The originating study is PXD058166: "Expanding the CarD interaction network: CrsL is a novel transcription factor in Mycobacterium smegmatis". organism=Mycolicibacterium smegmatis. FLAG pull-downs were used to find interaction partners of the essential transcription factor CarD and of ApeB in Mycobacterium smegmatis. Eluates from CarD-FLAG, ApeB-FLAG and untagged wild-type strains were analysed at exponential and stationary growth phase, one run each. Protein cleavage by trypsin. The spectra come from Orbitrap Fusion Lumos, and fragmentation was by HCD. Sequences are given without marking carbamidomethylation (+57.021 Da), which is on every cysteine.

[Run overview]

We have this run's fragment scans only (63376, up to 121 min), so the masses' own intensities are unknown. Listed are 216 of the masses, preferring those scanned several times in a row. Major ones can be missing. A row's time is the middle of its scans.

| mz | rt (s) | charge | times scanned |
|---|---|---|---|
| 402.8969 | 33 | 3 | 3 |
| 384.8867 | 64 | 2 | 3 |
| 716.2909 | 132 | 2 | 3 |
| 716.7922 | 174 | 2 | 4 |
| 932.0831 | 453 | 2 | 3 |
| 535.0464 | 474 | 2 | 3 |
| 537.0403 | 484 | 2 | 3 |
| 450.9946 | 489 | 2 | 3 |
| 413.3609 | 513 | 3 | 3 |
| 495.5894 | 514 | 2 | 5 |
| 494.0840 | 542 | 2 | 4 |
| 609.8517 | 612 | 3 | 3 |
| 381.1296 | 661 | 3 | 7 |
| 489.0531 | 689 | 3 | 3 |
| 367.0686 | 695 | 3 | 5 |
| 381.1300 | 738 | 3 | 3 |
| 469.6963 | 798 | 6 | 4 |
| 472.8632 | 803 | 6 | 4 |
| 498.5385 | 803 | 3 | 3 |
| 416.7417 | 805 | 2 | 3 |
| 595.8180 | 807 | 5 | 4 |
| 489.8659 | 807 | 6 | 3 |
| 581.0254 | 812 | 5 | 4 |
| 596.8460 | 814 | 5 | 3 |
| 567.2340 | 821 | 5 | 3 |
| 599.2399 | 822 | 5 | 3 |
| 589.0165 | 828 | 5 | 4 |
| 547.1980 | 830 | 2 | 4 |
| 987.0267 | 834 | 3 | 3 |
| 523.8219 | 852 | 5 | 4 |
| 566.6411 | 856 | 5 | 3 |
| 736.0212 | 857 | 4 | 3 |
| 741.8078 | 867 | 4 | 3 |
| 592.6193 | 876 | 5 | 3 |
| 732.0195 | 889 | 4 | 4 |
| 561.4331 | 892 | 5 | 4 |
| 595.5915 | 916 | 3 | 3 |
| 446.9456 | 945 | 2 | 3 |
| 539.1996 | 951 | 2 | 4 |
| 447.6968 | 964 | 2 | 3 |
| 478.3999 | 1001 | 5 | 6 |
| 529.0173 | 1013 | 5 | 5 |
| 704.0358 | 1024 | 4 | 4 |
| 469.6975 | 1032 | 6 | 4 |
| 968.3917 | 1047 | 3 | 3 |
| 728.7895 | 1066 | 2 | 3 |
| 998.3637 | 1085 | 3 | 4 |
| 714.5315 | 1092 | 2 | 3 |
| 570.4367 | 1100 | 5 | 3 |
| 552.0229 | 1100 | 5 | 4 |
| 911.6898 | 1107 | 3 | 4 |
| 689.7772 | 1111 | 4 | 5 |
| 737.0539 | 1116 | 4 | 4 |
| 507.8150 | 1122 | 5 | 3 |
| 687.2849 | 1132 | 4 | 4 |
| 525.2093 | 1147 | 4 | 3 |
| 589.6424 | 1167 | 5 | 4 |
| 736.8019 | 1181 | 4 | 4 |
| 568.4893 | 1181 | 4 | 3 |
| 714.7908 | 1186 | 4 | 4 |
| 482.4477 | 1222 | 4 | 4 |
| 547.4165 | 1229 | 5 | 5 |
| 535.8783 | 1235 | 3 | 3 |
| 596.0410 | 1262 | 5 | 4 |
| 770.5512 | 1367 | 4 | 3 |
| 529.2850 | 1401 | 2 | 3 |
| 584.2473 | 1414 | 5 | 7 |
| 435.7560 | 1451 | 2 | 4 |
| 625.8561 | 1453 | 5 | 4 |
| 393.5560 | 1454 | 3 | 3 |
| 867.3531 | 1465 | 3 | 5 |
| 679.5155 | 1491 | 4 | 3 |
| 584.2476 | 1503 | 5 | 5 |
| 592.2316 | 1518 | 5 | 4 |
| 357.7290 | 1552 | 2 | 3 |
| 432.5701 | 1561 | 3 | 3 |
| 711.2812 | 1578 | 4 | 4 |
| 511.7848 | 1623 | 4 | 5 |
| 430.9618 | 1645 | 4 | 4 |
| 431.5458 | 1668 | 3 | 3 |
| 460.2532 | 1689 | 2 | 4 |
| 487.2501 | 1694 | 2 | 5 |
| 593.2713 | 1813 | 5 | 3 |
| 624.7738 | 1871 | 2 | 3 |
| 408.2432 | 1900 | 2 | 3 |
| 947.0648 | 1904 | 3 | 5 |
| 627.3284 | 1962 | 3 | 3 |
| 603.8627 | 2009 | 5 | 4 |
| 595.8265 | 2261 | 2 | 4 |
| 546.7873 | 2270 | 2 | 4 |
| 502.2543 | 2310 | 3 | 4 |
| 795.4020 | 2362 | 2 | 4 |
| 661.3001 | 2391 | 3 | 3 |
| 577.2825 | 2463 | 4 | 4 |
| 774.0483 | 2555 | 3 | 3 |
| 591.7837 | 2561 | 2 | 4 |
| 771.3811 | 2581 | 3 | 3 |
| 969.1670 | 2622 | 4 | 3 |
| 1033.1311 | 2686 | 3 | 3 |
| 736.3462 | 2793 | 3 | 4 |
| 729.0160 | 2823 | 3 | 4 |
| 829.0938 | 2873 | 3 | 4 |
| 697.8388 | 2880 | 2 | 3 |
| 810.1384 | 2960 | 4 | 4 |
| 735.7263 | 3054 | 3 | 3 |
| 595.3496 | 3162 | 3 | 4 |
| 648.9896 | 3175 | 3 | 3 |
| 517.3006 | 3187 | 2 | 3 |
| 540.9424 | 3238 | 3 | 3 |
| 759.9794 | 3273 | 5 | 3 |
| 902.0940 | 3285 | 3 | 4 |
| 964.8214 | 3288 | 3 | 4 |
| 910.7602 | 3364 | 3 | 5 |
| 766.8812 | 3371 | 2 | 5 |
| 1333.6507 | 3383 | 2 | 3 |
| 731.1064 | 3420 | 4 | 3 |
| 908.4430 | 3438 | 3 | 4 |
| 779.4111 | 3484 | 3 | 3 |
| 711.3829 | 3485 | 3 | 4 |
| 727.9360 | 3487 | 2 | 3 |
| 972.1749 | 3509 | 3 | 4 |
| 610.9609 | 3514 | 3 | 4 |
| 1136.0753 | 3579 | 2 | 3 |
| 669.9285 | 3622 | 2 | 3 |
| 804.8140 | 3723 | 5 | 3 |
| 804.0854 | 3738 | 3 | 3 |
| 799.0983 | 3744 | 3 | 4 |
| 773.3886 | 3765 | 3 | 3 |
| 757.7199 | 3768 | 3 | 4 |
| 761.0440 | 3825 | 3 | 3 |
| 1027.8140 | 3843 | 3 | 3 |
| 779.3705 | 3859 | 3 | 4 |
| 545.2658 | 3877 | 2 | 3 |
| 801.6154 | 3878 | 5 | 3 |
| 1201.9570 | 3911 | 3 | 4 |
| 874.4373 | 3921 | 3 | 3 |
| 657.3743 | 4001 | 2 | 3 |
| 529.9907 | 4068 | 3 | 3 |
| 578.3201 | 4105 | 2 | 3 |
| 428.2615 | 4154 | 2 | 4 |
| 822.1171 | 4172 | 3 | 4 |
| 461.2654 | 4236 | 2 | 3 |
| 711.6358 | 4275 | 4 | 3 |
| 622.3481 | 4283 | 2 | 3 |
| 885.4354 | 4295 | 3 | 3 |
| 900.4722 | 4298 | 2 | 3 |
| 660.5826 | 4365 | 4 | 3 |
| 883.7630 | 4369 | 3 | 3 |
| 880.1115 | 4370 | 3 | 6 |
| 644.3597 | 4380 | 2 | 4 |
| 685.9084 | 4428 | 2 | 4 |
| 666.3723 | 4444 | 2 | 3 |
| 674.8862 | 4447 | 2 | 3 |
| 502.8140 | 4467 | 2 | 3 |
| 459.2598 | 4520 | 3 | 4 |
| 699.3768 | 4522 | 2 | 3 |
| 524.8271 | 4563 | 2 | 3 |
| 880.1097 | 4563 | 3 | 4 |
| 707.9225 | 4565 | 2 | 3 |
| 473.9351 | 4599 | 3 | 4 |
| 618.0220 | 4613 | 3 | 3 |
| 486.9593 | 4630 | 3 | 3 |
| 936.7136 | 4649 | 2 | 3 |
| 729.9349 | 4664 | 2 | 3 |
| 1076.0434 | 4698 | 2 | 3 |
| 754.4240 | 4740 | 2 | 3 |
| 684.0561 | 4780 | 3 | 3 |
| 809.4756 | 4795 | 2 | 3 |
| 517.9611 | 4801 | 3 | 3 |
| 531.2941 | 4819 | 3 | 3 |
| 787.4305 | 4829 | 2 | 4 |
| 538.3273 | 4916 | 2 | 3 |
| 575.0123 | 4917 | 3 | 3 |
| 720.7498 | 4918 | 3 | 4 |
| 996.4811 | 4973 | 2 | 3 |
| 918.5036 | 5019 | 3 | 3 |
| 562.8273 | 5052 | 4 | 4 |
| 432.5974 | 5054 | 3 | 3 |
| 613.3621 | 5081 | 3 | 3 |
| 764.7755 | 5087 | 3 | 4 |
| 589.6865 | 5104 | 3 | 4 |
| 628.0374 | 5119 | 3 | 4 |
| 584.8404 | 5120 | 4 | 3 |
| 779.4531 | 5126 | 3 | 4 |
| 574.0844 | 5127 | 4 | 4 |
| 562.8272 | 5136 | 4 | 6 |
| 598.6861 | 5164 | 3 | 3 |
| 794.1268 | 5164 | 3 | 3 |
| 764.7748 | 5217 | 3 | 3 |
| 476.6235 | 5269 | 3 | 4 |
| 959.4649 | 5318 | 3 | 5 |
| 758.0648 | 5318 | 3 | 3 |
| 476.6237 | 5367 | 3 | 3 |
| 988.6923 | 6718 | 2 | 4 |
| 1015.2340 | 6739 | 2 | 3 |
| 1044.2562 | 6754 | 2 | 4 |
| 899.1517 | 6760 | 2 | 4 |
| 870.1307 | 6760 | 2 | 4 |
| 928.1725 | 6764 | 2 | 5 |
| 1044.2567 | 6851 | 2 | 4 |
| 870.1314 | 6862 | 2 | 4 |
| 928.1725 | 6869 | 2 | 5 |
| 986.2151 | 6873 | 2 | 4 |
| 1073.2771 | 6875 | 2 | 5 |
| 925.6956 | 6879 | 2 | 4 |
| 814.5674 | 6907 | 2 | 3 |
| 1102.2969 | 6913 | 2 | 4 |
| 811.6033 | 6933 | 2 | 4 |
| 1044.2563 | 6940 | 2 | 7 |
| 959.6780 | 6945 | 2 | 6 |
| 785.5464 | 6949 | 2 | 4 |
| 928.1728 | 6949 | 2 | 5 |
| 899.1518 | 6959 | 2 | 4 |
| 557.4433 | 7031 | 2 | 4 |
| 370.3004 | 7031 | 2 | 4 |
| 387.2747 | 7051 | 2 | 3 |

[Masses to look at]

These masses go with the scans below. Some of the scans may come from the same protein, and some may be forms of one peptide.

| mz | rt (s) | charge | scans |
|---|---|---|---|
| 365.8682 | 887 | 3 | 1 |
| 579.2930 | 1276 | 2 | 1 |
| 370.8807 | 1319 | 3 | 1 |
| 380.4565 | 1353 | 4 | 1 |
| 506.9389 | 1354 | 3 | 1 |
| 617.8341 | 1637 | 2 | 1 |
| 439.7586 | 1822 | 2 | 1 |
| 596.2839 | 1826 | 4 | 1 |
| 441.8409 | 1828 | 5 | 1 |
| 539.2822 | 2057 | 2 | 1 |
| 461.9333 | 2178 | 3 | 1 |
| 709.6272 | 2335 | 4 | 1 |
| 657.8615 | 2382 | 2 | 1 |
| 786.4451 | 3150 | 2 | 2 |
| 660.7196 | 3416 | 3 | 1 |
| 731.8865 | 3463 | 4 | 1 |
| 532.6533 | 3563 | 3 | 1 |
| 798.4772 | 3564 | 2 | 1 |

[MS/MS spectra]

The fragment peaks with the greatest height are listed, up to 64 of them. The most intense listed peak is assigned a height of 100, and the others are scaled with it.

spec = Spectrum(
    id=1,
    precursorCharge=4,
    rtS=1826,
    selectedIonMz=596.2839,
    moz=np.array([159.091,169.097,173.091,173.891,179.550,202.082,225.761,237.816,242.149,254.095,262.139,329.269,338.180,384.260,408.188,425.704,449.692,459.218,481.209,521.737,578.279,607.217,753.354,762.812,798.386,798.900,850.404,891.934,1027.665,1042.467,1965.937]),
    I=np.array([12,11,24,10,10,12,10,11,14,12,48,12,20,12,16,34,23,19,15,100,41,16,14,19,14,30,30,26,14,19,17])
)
Potential peptides:
- NHPGHAEAVEIVYDPAQTDYR (strong, 90%)
Protein: Peptide methionine sulfoxide reductase MsrA (msrA, A0R6A2)
Assigned peaks: 338.180 (y2) | 425.704 (y7^2) | 521.737 (b10^2) | 578.279 (b11^2) | 753.354 (y6) | 850.404 (y7) | 1042.467 (b10)

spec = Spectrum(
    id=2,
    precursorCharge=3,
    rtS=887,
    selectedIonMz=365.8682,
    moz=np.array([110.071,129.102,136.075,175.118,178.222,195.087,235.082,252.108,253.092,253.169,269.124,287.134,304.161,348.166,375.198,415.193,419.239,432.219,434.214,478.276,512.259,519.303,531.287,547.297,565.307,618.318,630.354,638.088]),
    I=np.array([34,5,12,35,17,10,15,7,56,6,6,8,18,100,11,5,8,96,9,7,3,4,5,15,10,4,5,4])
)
Potential peptides:
- LGHGLSVGAER (very strong, 99%)
Protein: DoxX (MSMEI_3172, I7FDP6)
Assigned peaks: 110.071 (immonium H) | 175.118 (y1) | 195.087 (int. GH) | 252.108 (int. GHG) | 287.134 (y2-NH3) | 304.161 (y2) | 375.198 (y3) | 415.193 (y4-NH3) | 432.219 (y4) | 478.276 (b5) | 531.287 (y5) | 547.297 (b6-H2O) | 565.307 (b6) | 618.318 (y6)

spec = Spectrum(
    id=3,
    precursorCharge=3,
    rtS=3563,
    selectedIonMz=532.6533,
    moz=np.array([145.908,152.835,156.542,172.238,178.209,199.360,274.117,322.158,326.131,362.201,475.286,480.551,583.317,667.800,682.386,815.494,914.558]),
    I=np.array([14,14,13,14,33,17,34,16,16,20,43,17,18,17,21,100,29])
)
Potential peptides:
- INGAVQVVGGLLLASGK (strong, 90%)
Protein: DoxX (MSMEI_3172, I7FDP6)
Assigned peaks: 362.201 (y4) | 475.286 (y5) | 583.317 (b6) | 682.386 (b7) | 815.494 (y9) | 914.558 (y10)

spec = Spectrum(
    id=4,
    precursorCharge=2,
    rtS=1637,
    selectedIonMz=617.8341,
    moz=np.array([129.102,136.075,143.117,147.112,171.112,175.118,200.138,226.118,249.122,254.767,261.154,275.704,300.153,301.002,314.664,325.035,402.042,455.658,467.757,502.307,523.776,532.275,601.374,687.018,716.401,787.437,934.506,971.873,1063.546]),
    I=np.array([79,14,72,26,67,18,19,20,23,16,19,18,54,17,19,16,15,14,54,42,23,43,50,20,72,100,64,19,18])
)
Potential peptides:
- GLEFADVAQKR picked at isotope +1 (very strong, 99%)
Protein: DoxX (MSMEI_3172, I7FDP6)
Assigned peaks: 143.117 (a2) | 171.112 (b2) | 175.118 (y1) | 300.153 (b3) | 467.757 (y8^2) | 502.307 (y4) | 532.275 (y9^2) | 601.374 (y5) | 716.401 (y6) | 787.437 (y7) | 934.506 (y8) | 1063.546 (y9)

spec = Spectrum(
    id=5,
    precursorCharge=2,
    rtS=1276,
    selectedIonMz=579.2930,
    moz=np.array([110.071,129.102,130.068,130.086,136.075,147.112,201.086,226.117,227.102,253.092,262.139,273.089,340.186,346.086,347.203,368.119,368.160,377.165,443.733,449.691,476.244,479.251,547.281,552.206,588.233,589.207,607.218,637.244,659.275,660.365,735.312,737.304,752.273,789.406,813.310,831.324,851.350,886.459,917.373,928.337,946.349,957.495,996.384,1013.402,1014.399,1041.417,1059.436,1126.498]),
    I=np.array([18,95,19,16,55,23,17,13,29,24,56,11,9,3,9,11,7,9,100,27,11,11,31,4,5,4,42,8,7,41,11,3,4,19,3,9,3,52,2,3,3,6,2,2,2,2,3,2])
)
Potential peptides:
- EAAPELAETAR (very strong, 99%)
Protein: DoxX (MSMEI_3172, I7FDP6)
Assigned peaks: 201.086 (b2) | 340.186 (int. PEL) | 347.203 (y3) | 443.733 (y8^2) | 476.244 (y4) | 479.251 (y9^2) | 547.281 (y5) | 660.365 (y6) | 789.406 (y7) | 886.459 (y8) | 957.495 (y9)

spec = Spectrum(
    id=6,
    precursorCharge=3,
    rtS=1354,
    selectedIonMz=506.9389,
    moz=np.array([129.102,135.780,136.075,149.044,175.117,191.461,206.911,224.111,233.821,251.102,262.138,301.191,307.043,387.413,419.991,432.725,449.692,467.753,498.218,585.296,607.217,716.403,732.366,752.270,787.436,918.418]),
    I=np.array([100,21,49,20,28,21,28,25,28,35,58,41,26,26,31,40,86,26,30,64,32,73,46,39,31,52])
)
Potential peptides:
- ERGLEFADVAQKR (strong, 90%)
Protein: DoxX (MSMEI_3172, I7FDP6)
Assigned peaks: 175.117 (y1) | 301.191 (y5^2) | 467.753 (y8^2) | 585.296 (b5) | 716.403 (y6) | 732.366 (b6) | 787.436 (y7) | 918.418 (b8)

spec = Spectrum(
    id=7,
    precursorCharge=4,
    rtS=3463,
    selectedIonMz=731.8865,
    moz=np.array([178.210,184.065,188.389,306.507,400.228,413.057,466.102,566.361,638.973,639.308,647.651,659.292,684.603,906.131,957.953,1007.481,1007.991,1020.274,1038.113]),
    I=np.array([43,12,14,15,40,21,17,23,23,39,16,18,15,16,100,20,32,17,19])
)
Potential peptides:
- LTAAALALSVVPGSLGSHSFWKESDPQR (weak, 60%)
Protein: DoxX (MSMEI_3172, I7FDP6), if the peptide is right
Assigned peaks: 400.228 (y3) | 638.973 (y17^3) | 639.308 (y17^3 M+1) | 957.953 (y17^2) | 1007.481 (y18^2)

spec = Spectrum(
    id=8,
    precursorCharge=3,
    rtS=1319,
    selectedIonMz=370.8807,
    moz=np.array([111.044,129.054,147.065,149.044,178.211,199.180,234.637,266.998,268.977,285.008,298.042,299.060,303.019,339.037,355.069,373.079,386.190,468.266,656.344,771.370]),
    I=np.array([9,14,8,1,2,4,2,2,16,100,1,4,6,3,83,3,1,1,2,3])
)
Potential peptides:
- IIIDSTHVGR (strong, 90%)
Protein: Conserved exported protein (MSMEI_5632, I7G8U1)
Assigned peaks: 199.180 (a2) | 234.637 (y4^2) | 386.190 (y7^2) | 468.266 (y4) | 656.344 (y6) | 771.370 (y7)

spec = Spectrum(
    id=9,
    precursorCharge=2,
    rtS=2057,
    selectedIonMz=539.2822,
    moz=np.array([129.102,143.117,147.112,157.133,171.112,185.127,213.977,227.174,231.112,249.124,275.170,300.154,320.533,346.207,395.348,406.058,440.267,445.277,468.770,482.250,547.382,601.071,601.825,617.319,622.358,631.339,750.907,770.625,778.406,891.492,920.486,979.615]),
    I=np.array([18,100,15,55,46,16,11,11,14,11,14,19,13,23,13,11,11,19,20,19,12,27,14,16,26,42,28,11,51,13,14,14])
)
Potential peptides:
- GLEFADVAQK (very strong, 99%)
Protein: DoxX (MSMEI_3172, I7FDP6)
Assigned peaks: 129.102 (y1-H2O) | 143.117 (a2) | 147.112 (y1) | 171.112 (b2) | 275.170 (y2) | 300.154 (b3) | 346.207 (y3) | 445.277 (y4) | 631.339 (y6) | 778.406 (y7)

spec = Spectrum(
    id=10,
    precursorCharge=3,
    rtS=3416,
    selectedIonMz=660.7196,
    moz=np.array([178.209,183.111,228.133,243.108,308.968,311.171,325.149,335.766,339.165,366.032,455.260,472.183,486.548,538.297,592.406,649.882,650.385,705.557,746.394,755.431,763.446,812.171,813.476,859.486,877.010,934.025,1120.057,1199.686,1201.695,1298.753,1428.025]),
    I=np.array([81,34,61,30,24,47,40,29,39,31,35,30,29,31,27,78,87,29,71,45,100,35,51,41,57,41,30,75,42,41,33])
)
Relative to scan 3, this peptide measures about 384.20 Da heavier. Shifted by that mass: that scan's y4 to 746.394 (y7 here), y5 to 859.486 (y8 here), y9 to 1199.686 (y12 here), y10 to 1298.753 (y13 here).
Potential peptides:
- INGAVQVVGGLLLASGKMPR (strong, 90%)
Protein: DoxX (MSMEI_3172, I7FDP6)
Assigned peaks: 228.133 (b2) | 243.108 (int. NGA) | 339.165 (b4-NH3) | 455.260 (b5) | 649.882 (y13^2) | 650.385 (y13^2 M+1) | 746.394 (y7) | 763.446 (y15^2) | 859.486 (y8) | 877.010 (y18^2) | 934.025 (y19^2) | 1199.686 (y12) | 1298.753 (y13)

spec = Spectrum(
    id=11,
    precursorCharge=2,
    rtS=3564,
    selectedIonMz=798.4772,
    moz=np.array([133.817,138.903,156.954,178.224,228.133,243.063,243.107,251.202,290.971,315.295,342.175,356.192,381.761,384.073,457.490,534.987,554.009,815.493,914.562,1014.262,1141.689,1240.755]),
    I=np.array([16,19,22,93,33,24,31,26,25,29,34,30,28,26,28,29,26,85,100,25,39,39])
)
Against scan 10, this peptide measures about 384.20 Da lighter. The peaks in common include that scan's b2. Shifted by that mass: that scan's y12 to 815.493 (y9 here), y13 to 914.562 (y10 here).
Potential peptides:
- INGAVQVVGGLLLASGK (strong, 90%)
Protein: DoxX (MSMEI_3172, I7FDP6)
Assigned peaks: 228.133 (b2) | 243.107 (int. NGA) | 342.175 (int. NGAV) | 356.192 (b4) | 815.493 (y9) | 914.562 (y10) | 1141.689 (y12) | 1240.755 (y13)

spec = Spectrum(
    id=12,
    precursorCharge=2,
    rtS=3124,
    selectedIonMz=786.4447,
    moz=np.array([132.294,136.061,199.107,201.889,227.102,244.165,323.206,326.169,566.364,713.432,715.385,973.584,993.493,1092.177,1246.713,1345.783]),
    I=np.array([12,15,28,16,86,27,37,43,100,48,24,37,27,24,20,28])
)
Potential peptides:
- PEVSSVFIFPPKPK (strong, 90%)
Assigned peaks: 199.107 (a2) | 227.102 (b2) | 244.165 (y2) | 323.206 (int. PPK) | 326.169 (b3) | 566.364 (y5) | 713.432 (y6) | 973.584 (y8) | 1246.713 (y11) | 1345.783 (y12)

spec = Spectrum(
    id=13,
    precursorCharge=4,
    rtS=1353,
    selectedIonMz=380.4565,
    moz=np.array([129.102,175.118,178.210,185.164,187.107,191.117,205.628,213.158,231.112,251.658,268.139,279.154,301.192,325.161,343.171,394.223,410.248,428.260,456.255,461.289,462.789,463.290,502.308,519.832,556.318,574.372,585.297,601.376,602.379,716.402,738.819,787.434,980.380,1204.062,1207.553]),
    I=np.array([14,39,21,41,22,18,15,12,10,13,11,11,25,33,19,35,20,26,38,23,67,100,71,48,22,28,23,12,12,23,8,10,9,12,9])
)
The same neutral mass as scan 6, in a different charge state and at about the same time. Shared peaks include that scan's b5, y1, y5^2, y6 and y7.
Potential peptides:
- ERGLEFADVAQKR (very strong, 99%)
Protein: DoxX (MSMEI_3172, I7FDP6)
Assigned peaks: 175.118 (y1) | 251.658 (y4^2) | 268.139 (b2-H2O) | 301.192 (y5^2) | 325.161 (b3-H2O) | 343.171 (b3) | 394.223 (y7^2) | 428.260 (a4) | 456.255 (b4) | 502.308 (y4) | 585.297 (b5) | 601.376 (y5) | 716.402 (y6) | 787.434 (y7)

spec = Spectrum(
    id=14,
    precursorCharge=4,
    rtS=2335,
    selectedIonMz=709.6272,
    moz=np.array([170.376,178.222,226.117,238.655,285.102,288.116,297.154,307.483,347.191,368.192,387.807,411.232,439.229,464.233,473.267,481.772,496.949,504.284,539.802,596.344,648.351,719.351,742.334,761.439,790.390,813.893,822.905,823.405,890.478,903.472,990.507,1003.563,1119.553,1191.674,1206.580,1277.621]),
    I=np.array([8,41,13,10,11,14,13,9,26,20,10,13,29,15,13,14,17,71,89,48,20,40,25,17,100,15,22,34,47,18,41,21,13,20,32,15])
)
Potential peptides:
- AAHKVTASVAAALPAGAAASESIADSAVAEK (strong, 90%)
Protein: DoxX (MSMEI_3172, I7FDP6)
Assigned peaks: 226.117 (int. PAG) | 288.116 (int. ASE) | 297.154 (int. PAGA) | 347.191 (y3) | 368.192 (int. PAGAA) | 439.229 (int. PAGAAA) | 504.284 (b11^2) | 539.802 (b12^2) | 596.344 (b13^2) | 719.351 (y7) | 790.390 (y8) | 813.893 (y18-H2O^2) | 822.905 (y18^2) | 823.405 (y18^2 M+1) | 903.472 (y9) | 990.507 (y10) | 1119.553 (y11) | 1191.674 (b13) | 1206.580 (y12) | 1277.621 (y13)

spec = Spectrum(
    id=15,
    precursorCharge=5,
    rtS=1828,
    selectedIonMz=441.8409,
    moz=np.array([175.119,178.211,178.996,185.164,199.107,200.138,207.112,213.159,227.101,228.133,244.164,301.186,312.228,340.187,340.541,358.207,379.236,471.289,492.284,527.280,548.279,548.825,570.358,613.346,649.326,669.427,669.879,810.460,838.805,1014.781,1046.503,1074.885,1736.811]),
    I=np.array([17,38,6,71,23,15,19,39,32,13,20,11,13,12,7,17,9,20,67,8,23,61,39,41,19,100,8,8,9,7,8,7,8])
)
Potential peptides: no confident match

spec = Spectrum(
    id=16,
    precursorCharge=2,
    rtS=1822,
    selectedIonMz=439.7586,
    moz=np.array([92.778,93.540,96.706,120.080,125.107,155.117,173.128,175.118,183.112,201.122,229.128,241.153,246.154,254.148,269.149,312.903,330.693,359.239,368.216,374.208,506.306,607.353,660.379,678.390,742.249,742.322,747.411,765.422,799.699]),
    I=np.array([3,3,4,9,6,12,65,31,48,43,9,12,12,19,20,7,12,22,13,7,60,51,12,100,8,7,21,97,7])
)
Potential peptides:
- LSATFIAR (very strong, 99%)
Protein: DoxX (MSMEI_3172, I7FDP6)
Assigned peaks: 120.080 (immonium F) | 173.128 (a2) | 175.118 (y1) | 183.112 (b2-H2O) | 201.122 (b2) | 229.128 (y2-NH3) | 246.154 (y2) | 254.148 (b3-H2O) | 330.693 (y6-H2O^2) | 359.239 (y3) | 374.208 (y7-H2O^2) | 506.306 (y4) | 607.353 (y5) | 660.379 (y6-H2O) | 678.390 (y6) | 747.411 (y7-H2O) | 765.422 (y7)

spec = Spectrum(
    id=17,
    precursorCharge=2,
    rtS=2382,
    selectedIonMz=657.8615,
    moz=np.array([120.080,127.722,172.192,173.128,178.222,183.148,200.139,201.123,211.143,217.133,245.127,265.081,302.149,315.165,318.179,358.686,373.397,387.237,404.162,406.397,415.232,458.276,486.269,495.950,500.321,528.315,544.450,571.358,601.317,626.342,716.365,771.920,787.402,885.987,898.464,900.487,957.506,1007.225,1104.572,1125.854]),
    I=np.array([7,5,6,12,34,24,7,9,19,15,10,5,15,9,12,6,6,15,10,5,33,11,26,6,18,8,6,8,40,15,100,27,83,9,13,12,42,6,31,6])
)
Potential peptides:
- LPFGIAPTSQGAR (very strong, 99%)
Protein: Conserved exported protein (MSMEI_5632, I7G8U1)
Assigned peaks: 120.080 (immonium F) | 183.148 (a2) | 211.143 (b2) | 217.133 (int. PF-CO) | 245.127 (int. PF) | 302.149 (int. PFG) | 318.179 (int. FGI) | 358.686 (y7^2) | 387.237 (a4) | 415.232 (b4) | 486.269 (int. PFGIA) | 500.321 (a5) | 528.315 (b5) | 601.317 (y12^2) | 716.365 (y7) | 787.402 (y8) | 900.487 (y9) | 957.506 (y10) | 1104.572 (y11)

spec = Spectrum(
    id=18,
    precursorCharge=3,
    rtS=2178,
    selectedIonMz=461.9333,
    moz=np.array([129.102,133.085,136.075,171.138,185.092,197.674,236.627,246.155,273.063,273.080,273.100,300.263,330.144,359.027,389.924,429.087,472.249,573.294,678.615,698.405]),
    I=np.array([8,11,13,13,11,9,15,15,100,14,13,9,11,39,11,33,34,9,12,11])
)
Potential peptides:
- KLDIVELTPEAR (strong, 90%)
Protein: Secreted protein (MSMEG_2112, A0QU82)
Assigned peaks: 236.627 (y4^2) | 246.155 (y2) | 472.249 (y4) | 573.294 (y5) | 698.405 (b6)

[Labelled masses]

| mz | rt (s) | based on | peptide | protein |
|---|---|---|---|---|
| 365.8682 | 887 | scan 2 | LGHGLSVGAER | DoxX (I7FDP6) |
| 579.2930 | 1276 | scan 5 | EAAPELAETAR | DoxX (I7FDP6) |
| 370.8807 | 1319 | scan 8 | IIIDSTHVGR | Conserved exported protein (I7G8U1) |
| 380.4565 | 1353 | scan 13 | ERGLEFADVAQKR | DoxX (I7FDP6) |
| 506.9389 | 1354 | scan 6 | ERGLEFADVAQKR | DoxX (I7FDP6) |
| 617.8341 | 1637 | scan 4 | GLEFADVAQKR picked at isotope +1 | DoxX (I7FDP6) |
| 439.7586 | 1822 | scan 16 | LSATFIAR | DoxX (I7FDP6) |
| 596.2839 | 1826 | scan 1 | NHPGHAEAVEIVYDPAQTDYR | msrA |
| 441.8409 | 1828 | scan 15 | not assigned | - |
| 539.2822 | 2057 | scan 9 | GLEFADVAQK | DoxX (I7FDP6) |
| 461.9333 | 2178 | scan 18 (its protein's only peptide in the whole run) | KLDIVELTPEAR | Secreted protein (A0QU82) (rests on one peptide) |
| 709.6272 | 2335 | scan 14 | AAHKVTASVAAALPAGAAASESIADSAVAEK | DoxX (I7FDP6) |
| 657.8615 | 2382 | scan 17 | LPFGIAPTSQGAR | Conserved exported protein (I7G8U1) |
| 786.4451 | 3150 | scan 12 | PEVSSVFIFPPKPK | - |
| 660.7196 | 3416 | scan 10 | INGAVQVVGGLLLASGKMPR | DoxX (I7FDP6) |
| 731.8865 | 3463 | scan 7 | LTAAALALSVVPGSLGSHSFWKESDPQR (uncertain) | DoxX (I7FDP6), if the peptide is right |
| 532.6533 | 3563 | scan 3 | INGAVQVVGGLLLASGK | DoxX (I7FDP6) |
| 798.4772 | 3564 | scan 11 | INGAVQVVGGLLLASGK | DoxX (I7FDP6) |

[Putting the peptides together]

- Scans 2, 3, 4, 5, 6, 9, 10, 11, 13, 14 and 16: 9 peptides of DoxX (MSMEI_3172, I7FDP6). These scans cover residues 2-9, 52-71, 137-178, 228-240 and 261-271 of its 291 residues. Scan 7 may belong here too.
- Scans 8 and 17: 2 peptides of Conserved exported protein (MSMEI_5632, I7G8U1). These scans cover residues 123-132 and 236-248 of its 271 residues.